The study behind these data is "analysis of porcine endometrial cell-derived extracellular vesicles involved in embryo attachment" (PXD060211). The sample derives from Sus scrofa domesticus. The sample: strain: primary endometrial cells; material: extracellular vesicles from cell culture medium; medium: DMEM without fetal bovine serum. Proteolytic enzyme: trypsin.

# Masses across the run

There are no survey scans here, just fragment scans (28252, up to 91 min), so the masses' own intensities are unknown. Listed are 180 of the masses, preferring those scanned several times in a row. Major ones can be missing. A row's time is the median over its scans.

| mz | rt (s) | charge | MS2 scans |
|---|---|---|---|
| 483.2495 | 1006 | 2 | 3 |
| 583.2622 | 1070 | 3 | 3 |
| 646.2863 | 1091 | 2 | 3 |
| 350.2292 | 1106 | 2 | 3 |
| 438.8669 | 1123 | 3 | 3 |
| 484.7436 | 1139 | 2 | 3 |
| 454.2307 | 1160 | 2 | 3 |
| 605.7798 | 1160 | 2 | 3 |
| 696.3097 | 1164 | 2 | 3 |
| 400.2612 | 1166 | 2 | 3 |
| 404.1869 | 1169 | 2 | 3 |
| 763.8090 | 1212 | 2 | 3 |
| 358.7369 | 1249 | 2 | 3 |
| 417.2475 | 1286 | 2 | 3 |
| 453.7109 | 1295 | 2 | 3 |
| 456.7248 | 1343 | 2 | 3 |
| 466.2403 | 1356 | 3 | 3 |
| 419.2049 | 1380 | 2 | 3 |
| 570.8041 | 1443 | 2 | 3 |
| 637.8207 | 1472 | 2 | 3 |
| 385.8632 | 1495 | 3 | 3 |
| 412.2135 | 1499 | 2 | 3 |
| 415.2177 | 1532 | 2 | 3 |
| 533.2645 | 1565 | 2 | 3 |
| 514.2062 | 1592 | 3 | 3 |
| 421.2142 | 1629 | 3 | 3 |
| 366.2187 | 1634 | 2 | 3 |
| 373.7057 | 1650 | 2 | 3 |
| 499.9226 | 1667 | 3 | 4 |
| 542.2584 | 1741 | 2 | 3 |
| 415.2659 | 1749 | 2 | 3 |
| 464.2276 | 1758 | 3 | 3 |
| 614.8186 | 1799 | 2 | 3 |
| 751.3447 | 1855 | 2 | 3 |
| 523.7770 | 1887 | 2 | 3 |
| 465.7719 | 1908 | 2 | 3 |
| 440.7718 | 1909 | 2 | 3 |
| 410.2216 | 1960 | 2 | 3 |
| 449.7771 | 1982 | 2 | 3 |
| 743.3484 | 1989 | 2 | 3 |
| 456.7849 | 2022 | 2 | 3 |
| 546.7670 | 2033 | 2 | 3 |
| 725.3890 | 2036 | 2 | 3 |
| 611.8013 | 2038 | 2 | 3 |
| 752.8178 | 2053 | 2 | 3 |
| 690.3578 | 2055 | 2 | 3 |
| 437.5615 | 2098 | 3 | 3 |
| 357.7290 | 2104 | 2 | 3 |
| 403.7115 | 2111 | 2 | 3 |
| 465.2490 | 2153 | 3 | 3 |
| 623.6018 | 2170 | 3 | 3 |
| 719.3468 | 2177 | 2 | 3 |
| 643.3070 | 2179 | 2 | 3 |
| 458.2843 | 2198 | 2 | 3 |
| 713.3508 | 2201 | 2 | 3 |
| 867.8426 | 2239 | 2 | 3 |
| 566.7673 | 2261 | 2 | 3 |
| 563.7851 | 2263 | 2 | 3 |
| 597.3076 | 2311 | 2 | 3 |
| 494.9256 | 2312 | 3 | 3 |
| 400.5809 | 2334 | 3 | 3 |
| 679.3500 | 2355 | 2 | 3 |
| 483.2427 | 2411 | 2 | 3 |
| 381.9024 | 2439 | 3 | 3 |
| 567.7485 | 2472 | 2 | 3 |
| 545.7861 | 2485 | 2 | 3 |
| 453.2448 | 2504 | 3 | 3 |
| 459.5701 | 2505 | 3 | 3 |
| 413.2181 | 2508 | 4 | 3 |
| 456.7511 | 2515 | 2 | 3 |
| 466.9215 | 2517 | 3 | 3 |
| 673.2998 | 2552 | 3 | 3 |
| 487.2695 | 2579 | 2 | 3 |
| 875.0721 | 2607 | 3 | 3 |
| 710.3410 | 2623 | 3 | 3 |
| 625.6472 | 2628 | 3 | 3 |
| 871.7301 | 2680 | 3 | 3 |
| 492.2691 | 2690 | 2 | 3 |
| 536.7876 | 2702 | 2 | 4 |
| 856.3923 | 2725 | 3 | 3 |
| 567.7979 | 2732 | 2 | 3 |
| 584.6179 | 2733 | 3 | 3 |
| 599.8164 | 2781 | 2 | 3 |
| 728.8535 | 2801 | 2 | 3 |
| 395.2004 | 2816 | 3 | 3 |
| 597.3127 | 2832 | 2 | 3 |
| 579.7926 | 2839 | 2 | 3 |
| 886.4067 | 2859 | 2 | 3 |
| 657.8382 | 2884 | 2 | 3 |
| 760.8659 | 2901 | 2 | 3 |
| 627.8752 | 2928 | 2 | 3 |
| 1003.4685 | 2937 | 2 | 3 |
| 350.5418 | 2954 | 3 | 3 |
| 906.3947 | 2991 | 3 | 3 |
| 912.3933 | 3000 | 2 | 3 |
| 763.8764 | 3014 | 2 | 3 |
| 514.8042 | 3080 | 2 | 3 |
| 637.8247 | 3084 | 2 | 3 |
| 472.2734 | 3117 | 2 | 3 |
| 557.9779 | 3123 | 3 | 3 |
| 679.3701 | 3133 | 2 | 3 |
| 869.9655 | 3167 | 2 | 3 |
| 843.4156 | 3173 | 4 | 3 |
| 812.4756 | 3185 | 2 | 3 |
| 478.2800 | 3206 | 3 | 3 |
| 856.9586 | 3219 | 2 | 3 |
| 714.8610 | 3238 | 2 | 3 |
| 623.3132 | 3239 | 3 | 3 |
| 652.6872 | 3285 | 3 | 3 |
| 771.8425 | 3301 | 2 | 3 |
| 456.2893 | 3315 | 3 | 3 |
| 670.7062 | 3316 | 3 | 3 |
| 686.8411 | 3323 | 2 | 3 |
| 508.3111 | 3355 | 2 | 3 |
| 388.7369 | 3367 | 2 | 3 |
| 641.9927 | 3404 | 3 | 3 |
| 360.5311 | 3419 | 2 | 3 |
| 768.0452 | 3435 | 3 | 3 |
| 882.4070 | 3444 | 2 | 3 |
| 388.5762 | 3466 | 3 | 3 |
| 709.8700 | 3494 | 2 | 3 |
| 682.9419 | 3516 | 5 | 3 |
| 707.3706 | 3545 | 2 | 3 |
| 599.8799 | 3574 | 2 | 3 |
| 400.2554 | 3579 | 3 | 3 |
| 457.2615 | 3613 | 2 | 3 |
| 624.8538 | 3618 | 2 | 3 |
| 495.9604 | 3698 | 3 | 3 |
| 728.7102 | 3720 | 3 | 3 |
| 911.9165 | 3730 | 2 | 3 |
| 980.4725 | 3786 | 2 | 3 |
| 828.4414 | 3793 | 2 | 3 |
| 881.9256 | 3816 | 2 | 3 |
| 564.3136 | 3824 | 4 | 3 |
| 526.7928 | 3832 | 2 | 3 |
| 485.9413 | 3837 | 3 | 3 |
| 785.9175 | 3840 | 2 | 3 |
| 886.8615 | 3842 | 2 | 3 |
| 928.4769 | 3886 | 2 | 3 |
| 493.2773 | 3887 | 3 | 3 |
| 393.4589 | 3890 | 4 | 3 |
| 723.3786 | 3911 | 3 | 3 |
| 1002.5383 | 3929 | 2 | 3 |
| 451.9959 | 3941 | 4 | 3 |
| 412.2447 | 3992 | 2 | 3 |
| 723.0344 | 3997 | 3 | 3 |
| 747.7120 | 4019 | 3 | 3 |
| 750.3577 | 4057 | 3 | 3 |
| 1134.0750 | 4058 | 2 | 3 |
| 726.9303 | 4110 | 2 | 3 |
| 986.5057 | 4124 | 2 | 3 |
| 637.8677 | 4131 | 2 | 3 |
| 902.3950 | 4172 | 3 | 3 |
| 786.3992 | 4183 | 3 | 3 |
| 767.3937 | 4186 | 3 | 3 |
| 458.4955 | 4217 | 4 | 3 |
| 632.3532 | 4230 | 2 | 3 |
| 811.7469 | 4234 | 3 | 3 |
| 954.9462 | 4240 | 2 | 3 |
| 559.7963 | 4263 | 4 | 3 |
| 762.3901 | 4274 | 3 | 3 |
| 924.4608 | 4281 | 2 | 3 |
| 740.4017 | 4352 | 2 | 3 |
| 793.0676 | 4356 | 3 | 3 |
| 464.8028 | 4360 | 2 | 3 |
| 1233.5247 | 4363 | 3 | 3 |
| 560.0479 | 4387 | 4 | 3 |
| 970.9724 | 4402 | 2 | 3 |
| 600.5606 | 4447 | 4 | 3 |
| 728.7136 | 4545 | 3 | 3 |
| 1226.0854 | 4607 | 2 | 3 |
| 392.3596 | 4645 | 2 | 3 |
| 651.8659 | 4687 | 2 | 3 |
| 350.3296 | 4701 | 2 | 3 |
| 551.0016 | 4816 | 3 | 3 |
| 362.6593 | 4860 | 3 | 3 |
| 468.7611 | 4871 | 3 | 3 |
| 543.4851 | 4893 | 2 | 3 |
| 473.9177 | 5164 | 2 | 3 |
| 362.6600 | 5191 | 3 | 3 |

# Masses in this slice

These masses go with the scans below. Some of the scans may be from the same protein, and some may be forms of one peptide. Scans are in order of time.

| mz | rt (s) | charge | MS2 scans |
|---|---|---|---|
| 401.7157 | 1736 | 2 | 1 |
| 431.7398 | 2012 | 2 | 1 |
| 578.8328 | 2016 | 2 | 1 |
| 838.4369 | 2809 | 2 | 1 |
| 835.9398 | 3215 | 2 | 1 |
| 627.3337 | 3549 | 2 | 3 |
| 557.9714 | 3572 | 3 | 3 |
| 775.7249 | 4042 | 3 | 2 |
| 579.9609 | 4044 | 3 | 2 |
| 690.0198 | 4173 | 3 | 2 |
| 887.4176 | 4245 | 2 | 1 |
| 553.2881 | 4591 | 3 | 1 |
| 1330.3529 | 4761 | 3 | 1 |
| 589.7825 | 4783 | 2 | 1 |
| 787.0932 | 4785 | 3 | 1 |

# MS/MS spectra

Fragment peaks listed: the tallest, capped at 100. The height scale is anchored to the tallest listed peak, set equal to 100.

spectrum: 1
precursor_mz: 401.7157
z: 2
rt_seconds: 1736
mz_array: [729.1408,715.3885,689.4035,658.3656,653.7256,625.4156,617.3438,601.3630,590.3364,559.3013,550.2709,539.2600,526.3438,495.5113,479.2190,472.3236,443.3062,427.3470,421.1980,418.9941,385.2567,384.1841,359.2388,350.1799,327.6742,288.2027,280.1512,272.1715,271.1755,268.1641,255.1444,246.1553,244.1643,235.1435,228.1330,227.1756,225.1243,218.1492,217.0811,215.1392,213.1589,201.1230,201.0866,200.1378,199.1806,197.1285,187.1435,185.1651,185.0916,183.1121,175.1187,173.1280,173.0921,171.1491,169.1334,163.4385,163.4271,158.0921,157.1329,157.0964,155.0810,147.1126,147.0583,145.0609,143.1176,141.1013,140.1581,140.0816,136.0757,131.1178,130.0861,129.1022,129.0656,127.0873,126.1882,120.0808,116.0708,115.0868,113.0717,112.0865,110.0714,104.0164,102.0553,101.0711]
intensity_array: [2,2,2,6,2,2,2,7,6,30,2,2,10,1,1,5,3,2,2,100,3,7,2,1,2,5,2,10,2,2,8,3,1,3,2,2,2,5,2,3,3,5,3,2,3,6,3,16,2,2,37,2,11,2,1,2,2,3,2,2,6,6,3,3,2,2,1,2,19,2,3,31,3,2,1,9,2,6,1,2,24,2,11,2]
Ions assigned: y1 175.1187, y4 559.3013, y2 272.1715, y2-NH3 255.1444, y5 658.3656, y1-NH3 158.0921, y3 385.2567, b2 145.0609, imm. R-NH3 112.0865, y6 715.3885, y4++ 280.1512
Shortlist:
1. SGVC[+71.0371]IPR - 90%
From: Complement factor I (A0A4X1UZG4)

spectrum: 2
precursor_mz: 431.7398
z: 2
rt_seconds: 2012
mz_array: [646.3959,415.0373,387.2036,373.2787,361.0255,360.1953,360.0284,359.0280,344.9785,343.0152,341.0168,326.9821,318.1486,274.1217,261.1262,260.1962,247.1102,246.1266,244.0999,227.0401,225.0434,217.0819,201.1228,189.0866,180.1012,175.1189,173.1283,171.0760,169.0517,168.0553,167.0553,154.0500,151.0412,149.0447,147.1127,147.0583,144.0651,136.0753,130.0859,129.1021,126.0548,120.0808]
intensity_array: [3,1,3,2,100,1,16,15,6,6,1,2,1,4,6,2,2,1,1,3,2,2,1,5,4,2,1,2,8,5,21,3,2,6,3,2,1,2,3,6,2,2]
Ions assigned: y1-H2O 129.1021, a2 189.0866, y5 646.3959, y1 147.1127, y1-NH3 130.0859, y2 260.1962, y3 373.2787, b2 217.0819
Shortlist:
1. SEC[+71.0371]VLLK - 90%
From: Complement factor I (A0A4X1UZG4)

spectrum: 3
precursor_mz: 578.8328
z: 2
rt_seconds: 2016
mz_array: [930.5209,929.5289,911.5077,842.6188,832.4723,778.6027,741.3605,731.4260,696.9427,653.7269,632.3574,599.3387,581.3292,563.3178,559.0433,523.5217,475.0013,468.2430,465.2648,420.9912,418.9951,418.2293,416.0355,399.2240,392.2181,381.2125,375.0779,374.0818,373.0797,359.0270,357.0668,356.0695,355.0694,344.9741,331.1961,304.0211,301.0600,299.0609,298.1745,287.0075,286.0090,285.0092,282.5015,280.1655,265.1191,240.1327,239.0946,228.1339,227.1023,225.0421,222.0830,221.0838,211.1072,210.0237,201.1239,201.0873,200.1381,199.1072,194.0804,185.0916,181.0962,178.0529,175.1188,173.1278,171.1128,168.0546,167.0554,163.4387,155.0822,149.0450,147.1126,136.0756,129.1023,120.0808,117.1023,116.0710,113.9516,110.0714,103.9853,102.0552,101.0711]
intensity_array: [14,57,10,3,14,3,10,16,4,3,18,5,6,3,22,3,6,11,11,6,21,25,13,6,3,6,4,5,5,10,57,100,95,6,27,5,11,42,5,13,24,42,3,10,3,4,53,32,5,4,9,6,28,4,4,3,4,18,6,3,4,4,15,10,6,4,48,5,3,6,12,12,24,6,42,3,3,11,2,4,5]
Ions assigned: y9 929.5289, b2 228.1339, b2-NH3 211.1072, y3 331.1961, y4 418.2293, y1-H2O 129.1023, y6 632.3574, y7 731.4260, y8 832.4723, y1 147.1126, y9++ 465.2648, y9-H2O 911.5077, int(PTV-H2O) 280.1655, int(PTVT) 399.2240, imm. Q 101.0711, int(PTV) 298.1745, int(PTVTIS) 599.3387, a2 200.1381
Shortlist:
1. VQPTVTISPSK - 99%
From: SLA class II histocompatibility antigen, DQ haplotype C beta chain (P15982)

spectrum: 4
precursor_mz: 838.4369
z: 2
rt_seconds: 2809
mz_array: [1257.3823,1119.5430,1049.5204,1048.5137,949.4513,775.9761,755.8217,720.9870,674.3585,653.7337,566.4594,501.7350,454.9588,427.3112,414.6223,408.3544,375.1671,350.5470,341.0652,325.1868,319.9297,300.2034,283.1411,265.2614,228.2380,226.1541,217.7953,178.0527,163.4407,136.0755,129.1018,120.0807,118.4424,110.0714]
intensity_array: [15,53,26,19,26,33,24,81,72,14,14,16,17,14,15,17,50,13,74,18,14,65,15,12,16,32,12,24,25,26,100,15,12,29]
Ions assigned: no assignments
Shortlist: unidentified

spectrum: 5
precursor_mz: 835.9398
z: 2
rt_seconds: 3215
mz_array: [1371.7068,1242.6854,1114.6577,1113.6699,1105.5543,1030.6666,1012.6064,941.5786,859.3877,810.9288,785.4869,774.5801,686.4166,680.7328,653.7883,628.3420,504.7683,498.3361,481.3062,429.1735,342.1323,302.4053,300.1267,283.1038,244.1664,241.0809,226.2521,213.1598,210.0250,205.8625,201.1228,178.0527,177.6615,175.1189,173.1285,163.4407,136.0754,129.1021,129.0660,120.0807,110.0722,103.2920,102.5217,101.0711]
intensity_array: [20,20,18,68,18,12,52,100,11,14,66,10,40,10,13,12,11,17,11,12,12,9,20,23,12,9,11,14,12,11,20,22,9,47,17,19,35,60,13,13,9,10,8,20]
Ions assigned: y9 941.5786, y11 1113.6699, y7 785.4869, y10 1012.6064, y1 175.1189, y6 686.4166, b3-NH3 283.1038, b3 300.1267, y12 1242.6854, imm. Q 101.0711, y4 498.3361, int(AG) 129.0660, b4 429.1735, y4-NH3 481.3062
Shortlist:
1. NGQEETAGVVSTPLIR - 99%
From: SLA class II histocompatibility antigen, DQ haplotype C beta chain (P15982)

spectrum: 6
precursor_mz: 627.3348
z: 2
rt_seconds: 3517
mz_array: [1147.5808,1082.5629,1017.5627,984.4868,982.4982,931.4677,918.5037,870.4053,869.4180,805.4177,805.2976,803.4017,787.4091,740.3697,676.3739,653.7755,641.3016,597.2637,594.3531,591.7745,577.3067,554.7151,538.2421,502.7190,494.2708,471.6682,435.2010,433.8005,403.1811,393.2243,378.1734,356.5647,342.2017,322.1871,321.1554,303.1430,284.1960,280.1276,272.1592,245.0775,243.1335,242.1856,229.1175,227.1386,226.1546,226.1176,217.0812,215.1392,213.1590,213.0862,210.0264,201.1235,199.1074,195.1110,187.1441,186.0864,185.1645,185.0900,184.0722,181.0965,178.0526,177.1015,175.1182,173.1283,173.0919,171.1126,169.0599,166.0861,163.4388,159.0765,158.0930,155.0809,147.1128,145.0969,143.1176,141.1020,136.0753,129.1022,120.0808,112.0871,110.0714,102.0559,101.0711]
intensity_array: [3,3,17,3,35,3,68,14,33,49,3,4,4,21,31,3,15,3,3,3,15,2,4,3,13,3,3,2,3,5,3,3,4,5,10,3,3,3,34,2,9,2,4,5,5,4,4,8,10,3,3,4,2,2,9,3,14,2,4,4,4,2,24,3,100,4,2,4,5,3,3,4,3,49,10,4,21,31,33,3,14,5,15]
Ions assigned: b2 173.0919, y8-CH4SO 918.5037, a2 145.0969, y7-CH4SO 805.4177, y8 982.4982, b3 272.1592, imm. F 120.0808, y7 869.4180, y6-CH4SO 676.3739, y1 175.1182, y6 740.3697, y9-CH4SO 1017.5627, y5 641.3016, y5-CH4SO 577.3067, int(VL-CO) 185.1645, y4 494.2708, int(AV-CO) 143.1176, int(VL) 213.1590, y5++ 321.1554, int(LE) 243.1335, int(LE-CO) 215.1392, imm. E 102.0559, y2 322.1871, y3 393.2243, int(AV) 171.1126, int(EV) 229.1175, int(VLE) 342.2017, int(EV-CO) 201.1235, b2-H2O 155.0809, imm. R-NH3 112.0871, y1-NH3 158.0930, int(AVL) 284.1960
Shortlist:
1. TAVLEVM[Oxidation]TAFR - 99%
From: Delta-aminolevulinic acid dehydratase (A0A4X1V2V7)

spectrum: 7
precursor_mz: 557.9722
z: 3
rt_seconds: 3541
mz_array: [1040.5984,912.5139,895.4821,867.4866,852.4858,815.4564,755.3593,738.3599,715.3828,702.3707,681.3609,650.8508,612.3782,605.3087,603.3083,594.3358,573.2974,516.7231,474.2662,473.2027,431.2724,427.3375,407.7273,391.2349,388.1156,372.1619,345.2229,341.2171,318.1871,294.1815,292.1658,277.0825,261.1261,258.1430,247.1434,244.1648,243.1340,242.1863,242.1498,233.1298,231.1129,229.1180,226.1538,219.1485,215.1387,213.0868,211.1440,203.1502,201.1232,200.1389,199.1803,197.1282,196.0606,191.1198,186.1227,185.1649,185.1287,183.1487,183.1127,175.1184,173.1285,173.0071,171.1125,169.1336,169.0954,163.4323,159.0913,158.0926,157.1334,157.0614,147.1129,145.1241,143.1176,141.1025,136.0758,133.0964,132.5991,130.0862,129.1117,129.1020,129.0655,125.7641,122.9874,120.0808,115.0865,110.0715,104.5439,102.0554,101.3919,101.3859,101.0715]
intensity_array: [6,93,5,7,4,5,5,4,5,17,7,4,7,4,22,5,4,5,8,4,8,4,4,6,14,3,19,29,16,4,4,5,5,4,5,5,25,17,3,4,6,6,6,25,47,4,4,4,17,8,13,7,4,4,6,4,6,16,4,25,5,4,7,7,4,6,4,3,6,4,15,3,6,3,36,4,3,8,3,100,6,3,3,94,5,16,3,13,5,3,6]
Ions assigned: y8 912.5139, a2 215.1387, y1 175.1184, b2 243.1340, y5 603.3083, y3 345.2229, y6 702.3707, imm. E 102.0554, y4 474.2662, y9 1040.5984, y8-NH3 895.4821, y12++ 715.3828, y7 815.4564, y1-NH3 158.0926, imm. R 129.1117
Shortlist:
1. LEEM[Oxidation]LKPLVEEGLR - 99%
From: Delta-aminolevulinic acid dehydratase (A0A4X1V2V7)

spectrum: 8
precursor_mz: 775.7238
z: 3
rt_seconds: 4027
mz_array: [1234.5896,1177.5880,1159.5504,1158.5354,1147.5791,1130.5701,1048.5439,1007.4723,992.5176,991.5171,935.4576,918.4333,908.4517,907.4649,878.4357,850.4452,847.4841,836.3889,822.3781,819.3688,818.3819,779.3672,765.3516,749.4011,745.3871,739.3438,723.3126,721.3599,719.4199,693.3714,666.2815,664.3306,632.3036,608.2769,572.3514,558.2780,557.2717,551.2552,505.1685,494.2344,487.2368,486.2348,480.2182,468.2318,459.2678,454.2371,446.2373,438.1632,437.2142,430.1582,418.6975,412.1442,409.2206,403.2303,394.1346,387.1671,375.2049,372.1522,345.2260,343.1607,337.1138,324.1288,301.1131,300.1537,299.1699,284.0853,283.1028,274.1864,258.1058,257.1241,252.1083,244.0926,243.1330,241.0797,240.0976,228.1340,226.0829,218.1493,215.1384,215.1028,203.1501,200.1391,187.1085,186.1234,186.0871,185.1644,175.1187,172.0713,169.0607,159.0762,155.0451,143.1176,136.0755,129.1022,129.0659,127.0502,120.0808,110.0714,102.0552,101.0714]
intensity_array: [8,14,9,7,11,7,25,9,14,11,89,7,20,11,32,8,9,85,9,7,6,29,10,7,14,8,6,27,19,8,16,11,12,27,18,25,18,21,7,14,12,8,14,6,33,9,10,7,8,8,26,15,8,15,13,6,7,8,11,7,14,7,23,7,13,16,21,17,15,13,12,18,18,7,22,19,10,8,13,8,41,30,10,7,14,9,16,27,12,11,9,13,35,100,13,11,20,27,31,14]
Ions assigned: no assignments
Shortlist: unassigned

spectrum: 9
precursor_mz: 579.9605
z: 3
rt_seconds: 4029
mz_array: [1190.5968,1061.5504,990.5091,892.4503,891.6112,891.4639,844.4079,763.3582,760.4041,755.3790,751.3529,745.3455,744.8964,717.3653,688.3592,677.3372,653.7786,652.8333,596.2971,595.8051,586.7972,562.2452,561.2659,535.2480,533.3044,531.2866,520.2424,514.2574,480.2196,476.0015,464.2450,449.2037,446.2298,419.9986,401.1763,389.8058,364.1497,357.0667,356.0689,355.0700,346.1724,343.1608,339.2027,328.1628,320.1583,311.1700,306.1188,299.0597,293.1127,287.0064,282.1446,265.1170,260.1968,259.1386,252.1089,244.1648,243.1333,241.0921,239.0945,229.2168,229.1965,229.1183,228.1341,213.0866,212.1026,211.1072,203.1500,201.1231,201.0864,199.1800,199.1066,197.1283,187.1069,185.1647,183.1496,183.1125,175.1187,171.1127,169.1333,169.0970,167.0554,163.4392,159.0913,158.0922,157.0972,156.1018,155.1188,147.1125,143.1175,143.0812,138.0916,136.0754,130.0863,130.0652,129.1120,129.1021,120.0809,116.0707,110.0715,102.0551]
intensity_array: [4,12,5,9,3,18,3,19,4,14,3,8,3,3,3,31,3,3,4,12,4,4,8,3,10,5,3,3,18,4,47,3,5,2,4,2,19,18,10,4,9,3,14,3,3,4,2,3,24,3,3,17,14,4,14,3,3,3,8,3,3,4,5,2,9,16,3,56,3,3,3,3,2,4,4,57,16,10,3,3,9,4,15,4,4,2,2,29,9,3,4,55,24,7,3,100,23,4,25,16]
Ions assigned: y1-H2O 129.1021, a2 201.1231, imm. Y 136.0754, y11++ 677.3372, y1 147.1125, y1-NH3 130.0863, int(YEA) 364.1497, y6 763.3582, y7 891.4639, b2-H2O 211.1072, a1 102.0551, imm. W 159.0913, y13++ 755.3790, y2 260.1968, y9 1061.5504, y10++ 595.8051, y4 533.3044, y6-H2O 745.3455, y8 990.5091, y9++ 531.2866, y7++ 446.2298, y10-H2O++ 586.7972, b2 229.1183, y10 1190.5968, int(GVY) 320.1583, int(GVYE) 449.2037
Shortlist:
1. EVGVYEAVKDDSWLK - 99%
From: Malate dehydrogenase, cytoplasmic (MDH1, P11708)

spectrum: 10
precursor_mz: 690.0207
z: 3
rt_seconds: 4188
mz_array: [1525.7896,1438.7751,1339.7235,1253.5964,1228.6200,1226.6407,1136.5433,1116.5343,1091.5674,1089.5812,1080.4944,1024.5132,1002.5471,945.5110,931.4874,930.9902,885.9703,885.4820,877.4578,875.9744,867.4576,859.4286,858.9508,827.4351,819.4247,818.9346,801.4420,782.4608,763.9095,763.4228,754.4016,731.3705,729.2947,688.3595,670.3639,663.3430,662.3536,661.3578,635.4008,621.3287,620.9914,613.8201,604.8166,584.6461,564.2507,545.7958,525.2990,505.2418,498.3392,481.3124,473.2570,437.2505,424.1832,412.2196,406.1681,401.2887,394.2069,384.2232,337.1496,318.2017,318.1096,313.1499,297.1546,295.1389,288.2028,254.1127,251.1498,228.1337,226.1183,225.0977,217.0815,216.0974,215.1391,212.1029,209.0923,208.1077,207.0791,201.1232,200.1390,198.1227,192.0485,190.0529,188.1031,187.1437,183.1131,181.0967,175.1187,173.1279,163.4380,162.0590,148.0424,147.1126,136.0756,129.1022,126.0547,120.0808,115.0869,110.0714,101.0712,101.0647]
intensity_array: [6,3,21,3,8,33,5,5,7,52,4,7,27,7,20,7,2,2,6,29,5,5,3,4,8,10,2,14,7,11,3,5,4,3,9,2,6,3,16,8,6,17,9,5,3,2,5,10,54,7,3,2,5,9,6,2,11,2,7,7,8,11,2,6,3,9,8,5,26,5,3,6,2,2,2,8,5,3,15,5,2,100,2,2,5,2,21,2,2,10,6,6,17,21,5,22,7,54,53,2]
Ions assigned: b1 190.0529, imm. H 110.0714, y4 498.3392, imm. Q 101.0712, y9 1089.5812, y10 1226.6407, y15++ 875.9744, y8 1002.5471, int(QP) 226.1183, imm. F 120.0808, y11 1339.7235, y1 175.1187, y16-NH3++ 931.4874, y10++ 613.8201, imm. Y 136.0756, y5 635.4008, y6 782.4608, y13++ 763.4228, int(PQS) 313.1499, y14-NH3++ 818.9346, a1 162.0590, y11++ 670.3639, b2-CH4SO 254.1127, y10-H2O++ 604.8166, int(PQSV) 412.2196, b2 318.1096, int(LH) 251.1498, y5++ 318.2017, y16-H2O++ 930.9902, y4-NH3 481.3124, int(PQS-H2O) 295.1389, int(QS) 216.0974, int(HS) 225.0977, int(QP-CO) 198.1227, int(PQSVL) 525.2990, y15-NH3++ 867.4576, y14++ 827.4351, y2 288.2028, y12 1438.7751, y13-H2O++ 754.4016, y11-H2O++ 661.3578, int(SVLH) 437.2505, y3 401.2887, int(QS-CO) 188.1031
Shortlist:
1. [Acetyl]-M[Oxidation]QPQSVLHSGYFHPLLR - 99%
From: Delta-aminolevulinic acid dehydratase (A0A4X1V2V7)

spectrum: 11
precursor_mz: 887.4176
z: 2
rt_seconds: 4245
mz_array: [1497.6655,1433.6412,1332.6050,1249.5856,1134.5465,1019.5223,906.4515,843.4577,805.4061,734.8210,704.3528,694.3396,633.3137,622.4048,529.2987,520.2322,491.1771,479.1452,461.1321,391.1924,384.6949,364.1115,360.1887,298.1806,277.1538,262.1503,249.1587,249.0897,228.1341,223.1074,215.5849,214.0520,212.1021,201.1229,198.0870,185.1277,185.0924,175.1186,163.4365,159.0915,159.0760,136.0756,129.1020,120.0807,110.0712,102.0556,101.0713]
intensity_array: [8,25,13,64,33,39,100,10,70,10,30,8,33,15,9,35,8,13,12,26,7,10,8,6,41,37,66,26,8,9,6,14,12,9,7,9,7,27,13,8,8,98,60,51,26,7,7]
Ions assigned: y8 906.4515, imm. Y 136.0756, y7 805.4061, a2 249.1587, y11 1249.5856, b2 277.1538, y9 1019.5223, y2 262.1503, y4 520.2322, y5 633.3137, y10 1134.5465, y6 704.3528, y1 175.1186, y3 391.1924, int(TM[Oxidation]) 249.0897, int(TM[Oxidation]DD) 479.1452, int(AL) 185.1277, y13 1497.6655, b3-H2O 360.1887, int(M[Oxidation]DDL) 491.1771, imm. E 102.0556
Shortlist:
1. YLTM[Oxidation]DDLTTALEESR - 99%
From: Branched-chain-amino-acid aminotransferase (BCAT1, A0A8D1PFG1)

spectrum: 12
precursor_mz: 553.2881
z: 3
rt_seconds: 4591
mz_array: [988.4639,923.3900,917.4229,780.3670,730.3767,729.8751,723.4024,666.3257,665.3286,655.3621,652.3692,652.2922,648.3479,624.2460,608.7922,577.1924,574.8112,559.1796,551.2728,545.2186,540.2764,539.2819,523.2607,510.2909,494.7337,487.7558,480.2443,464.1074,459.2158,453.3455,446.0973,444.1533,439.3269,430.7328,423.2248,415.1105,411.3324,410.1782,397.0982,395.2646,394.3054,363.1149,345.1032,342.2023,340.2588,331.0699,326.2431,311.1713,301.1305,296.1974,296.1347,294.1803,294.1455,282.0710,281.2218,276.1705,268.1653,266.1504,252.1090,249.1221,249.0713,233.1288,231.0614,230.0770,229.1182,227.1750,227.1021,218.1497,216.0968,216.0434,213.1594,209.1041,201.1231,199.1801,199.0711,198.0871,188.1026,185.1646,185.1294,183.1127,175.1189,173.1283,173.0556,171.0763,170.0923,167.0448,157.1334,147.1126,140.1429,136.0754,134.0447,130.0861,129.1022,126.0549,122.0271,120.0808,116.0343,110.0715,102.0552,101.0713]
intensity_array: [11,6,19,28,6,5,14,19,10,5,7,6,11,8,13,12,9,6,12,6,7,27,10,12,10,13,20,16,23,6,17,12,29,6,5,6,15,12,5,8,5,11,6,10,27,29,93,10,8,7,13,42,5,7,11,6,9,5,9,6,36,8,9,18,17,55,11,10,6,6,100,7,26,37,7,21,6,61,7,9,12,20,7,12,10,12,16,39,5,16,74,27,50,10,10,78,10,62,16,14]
Ions assigned: imm. F 120.0808, imm. H 110.0715, y1-H2O 129.1022, y2 294.1803, y1 147.1126, y6 780.3670, y1-NH3 130.0861, b5-H2O 539.2819, y7++ 459.2158, b2-H2O 198.0871, y4 480.2443, y7 917.4229, y5 666.3257, imm. E 102.0552, b7-H2O 723.4024, a1 101.0713, y10++ 608.7922, b9-H2O++ 487.7558, y9++ 551.2728, y8 988.4639, b3-H2O 311.1713, y8++ 494.7337, y11++ 665.3286, int(ILD) 342.2023, b6-H2O 652.3692, b2-NH3 199.0711, b2 216.0968, b8-H2O++ 430.7328, y2-H2O 276.1705, a2 188.1026, y3 423.2248
Shortlist:
1. QSILDLAHNWGEFK - 90%
From: Branched-chain-amino-acid aminotransferase (BCAT1, A0A8D1PFG1)

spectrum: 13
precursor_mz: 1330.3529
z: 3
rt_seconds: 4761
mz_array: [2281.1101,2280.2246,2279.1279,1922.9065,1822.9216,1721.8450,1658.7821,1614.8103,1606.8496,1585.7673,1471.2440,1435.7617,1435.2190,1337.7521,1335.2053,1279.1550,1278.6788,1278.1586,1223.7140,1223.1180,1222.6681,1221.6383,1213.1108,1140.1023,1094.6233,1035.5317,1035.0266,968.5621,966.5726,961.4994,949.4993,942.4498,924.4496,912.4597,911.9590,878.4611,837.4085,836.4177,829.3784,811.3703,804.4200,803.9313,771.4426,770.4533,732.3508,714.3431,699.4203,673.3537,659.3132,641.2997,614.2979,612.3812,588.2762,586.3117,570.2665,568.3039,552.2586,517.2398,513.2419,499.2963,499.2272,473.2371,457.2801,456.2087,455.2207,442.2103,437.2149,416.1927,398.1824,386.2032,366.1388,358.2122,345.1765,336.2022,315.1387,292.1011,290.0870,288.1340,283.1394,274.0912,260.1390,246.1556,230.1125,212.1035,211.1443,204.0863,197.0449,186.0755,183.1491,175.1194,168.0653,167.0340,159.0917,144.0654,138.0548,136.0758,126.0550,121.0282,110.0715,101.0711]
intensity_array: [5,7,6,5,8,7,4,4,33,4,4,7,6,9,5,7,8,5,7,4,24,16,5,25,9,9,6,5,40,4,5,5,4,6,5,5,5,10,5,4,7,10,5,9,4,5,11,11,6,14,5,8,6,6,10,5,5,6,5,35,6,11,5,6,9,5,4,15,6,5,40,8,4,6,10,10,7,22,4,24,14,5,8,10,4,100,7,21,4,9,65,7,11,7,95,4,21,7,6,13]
Ions assigned: y10 966.5726, y5 499.2963, y16 1606.8496, y22++ 1140.1023, b2 288.1340, y23++ 1221.6383, b3 416.1927, b6-H2O 641.2997, a2 260.1390, imm. Q 101.0711, imm. W 159.0917, y7 699.4203, int(PIFVTD) 673.3537, y16++ 803.9313, b5-H2O 570.2665, y1 175.1194, y11 1094.6233, y13 1337.7521, y8 770.4533, y20++ isotope 1035.5317, y18 1822.9216, int(PIF) 358.2122, y6 612.3812, y27++ 1435.7617, b4 517.2398, b4-H2O 499.2272, int(PDDK) 456.2087, b3-H2O 398.1824, y18++ isotope 912.4597, y20++ 1035.0266, b6 659.3132, b5 588.2762, int(PIFV) 457.2801, y23-NH3++ 1213.1108, y18++ 911.9590, b8-H2O 829.3784, y2 246.1556, imm. Y 136.0758, y19++ 961.4994, int(TAAT) 345.1765
Shortlist:
1. TWQTAATSLSASN[Deamidated]LIYPIFVTDGPDDKQPVASLPGVAR with an M+1 precursor - 80%
2. TWQTAATSLSASNLIYPIFVTDGPDDKQPVASLPGVAR with an M+2 precursor - 10%
Deamidation and a 13C precursor both add about 1 Da.
From: Delta-aminolevulinic acid dehydratase (A0A4X1V2V7)

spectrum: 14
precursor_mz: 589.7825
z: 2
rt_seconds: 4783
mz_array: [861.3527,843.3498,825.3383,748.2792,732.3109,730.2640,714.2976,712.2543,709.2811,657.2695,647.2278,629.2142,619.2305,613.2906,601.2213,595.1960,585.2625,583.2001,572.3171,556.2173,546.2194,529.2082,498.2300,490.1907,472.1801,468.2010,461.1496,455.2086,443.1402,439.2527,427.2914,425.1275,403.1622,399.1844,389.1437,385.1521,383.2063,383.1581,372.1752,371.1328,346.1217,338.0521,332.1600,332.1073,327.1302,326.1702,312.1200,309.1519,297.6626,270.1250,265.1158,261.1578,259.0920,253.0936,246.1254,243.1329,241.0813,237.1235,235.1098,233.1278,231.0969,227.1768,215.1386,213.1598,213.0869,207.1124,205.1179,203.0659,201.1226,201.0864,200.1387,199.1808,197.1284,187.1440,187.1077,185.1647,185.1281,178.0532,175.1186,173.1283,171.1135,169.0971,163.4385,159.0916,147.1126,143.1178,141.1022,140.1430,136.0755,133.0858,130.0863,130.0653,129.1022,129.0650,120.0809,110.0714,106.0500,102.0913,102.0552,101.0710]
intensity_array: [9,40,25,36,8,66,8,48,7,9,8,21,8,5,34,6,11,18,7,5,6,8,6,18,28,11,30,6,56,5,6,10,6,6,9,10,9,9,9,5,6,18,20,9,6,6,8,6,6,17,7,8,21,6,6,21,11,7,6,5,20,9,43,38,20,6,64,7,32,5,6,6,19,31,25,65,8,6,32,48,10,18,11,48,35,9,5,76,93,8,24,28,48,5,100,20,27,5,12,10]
Ions assigned: b6-H2O 730.2640, y2 205.1179, b4-H2O 443.1402, imm. W 159.0916, b7-H2O 843.3498, b6 748.2792, b4 461.1496, y1 106.0500, y2-H2O 187.1077, b5-H2O 629.2142, b2 259.0920, a2 231.0969, int(SDWT) 490.1907, a1 102.0552, b2-H2O 241.0813, int(DWT-H2O) 385.1521, b7 861.3527, int(SDW) 389.1437, int(ESD) 332.1073, a5 619.2305, b5 647.2278, int(DWT) 403.1622, b3 346.1217, int(TILV) 427.2914, int(SDW-H2O) 371.1328
Shortlist:
1. EESDWTILVS - 99%
From: Branched-chain-amino-acid aminotransferase (BCAT1, A0A8D1PFG1)

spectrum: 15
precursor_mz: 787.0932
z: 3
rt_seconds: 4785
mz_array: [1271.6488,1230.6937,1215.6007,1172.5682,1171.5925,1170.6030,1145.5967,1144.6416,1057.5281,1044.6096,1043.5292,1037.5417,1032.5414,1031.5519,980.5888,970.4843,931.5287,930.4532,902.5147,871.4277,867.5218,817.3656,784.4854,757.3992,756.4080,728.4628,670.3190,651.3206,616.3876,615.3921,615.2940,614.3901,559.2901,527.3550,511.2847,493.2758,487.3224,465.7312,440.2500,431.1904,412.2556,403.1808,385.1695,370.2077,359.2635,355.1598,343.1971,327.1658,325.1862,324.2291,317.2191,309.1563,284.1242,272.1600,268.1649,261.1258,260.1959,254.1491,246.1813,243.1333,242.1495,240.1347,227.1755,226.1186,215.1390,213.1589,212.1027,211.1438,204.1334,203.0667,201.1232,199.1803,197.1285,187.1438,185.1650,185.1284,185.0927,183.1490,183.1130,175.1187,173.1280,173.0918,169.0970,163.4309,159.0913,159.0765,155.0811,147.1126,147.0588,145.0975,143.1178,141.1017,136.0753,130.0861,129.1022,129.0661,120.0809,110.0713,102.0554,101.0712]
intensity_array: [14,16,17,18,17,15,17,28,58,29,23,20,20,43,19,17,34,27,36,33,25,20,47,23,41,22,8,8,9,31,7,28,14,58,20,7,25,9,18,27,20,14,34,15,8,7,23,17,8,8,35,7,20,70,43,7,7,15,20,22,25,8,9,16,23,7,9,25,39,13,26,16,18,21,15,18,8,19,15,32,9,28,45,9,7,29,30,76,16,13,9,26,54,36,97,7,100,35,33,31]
Ions assigned: imm. F 120.0809, y1-H2O 129.1022, y1 147.1126, b18++ 1057.5281, y8 1031.5519, b3-H2O 268.1649, y1-NH3 130.0861, y7 902.5147, imm. E 102.0554, imm. Q 101.0712, y5 615.3921, b2-H2O 155.0811, y9 1144.6416, b2 173.0918, int(PAFD) 431.1904, y4 487.3224, y6 728.4628, y2 246.1813, y17++ 1037.5417, int(IQQ) 370.2077, int(PAFDK) 559.2901, a2 145.0975, y3 359.2635
Shortlist:
1. ATLPAFDKEELLEC[+71.0371]IQQLVK - 90%
From: Branched-chain-amino-acid aminotransferase (BCAT1, A0A8D1PFG1)

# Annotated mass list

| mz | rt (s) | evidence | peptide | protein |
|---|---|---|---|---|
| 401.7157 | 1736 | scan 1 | SGVC[+71.0371]IPR | Complement factor I (A0A4X1UZG4) |
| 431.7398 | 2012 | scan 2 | SEC[+71.0371]VLLK | Complement factor I (A0A4X1UZG4) |
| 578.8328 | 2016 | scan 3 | VQPTVTISPSK | SLA class II histocompatibility antigen, DQ haplotype C beta chain (P15982) |
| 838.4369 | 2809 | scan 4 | unlabelled | - |
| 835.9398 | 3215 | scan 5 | NGQEETAGVVSTPLIR | SLA class II histocompatibility antigen, DQ haplotype C beta chain (P15982) |
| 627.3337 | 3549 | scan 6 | TAVLEVM[Oxidation]TAFR | Delta-aminolevulinic acid dehydratase (A0A4X1V2V7) |
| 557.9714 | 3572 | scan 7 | LEEM[Oxidation]LKPLVEEGLR | Delta-aminolevulinic acid dehydratase (A0A4X1V2V7) |
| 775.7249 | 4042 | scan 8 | unlabelled | - |
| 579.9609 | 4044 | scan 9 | EVGVYEAVKDDSWLK | MDH1 |
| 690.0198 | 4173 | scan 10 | [Acetyl]-M[Oxidation]QPQSVLHSGYFHPLLR | Delta-aminolevulinic acid dehydratase (A0A4X1V2V7) |
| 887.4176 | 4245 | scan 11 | YLTM[Oxidation]DDLTTALEESR | BCAT1 |
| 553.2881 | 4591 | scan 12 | QSILDLAHNWGEFK | BCAT1 |
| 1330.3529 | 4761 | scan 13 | TWQTAATSLSASN[Deamidated]LIYPIFVTDGPDDKQPVASLPGVAR with an M+1 precursor (uncertain) | Delta-aminolevulinic acid dehydratase (A0A4X1V2V7) |
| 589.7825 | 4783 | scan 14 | EESDWTILVS | BCAT1 |
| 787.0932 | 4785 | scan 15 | ATLPAFDKEELLEC[+71.0371]IQQLVK | BCAT1 |

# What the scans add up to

- Scans 1 and 2: 2 peptides of Complement factor I (A0A4X1UZG4). These scans cover residues 347-353 and 521-527 of its 662 residues.
- Scans 3 and 5: 2 peptides of SLA class II histocompatibility antigen, DQ haplotype C beta chain (P15982). These scans cover residues 127-137 and 166-181 of its 261 residues.
- Scans 6, 7, 10 and 13: 4 peptides of Delta-aminolevulinic acid dehydratase (A0A4X1V2V7). These scans cover residues 1-55, 61-74 and 298-308 of its 329 residues.
- Scans 11, 12, 14 and 15: 4 peptides of Branched-chain-amino-acid aminotransferase (BCAT1, A0A8D1PFG1). These scans cover residues 200-219, 365-378, 383-397 and 450-459 of its 459 residues.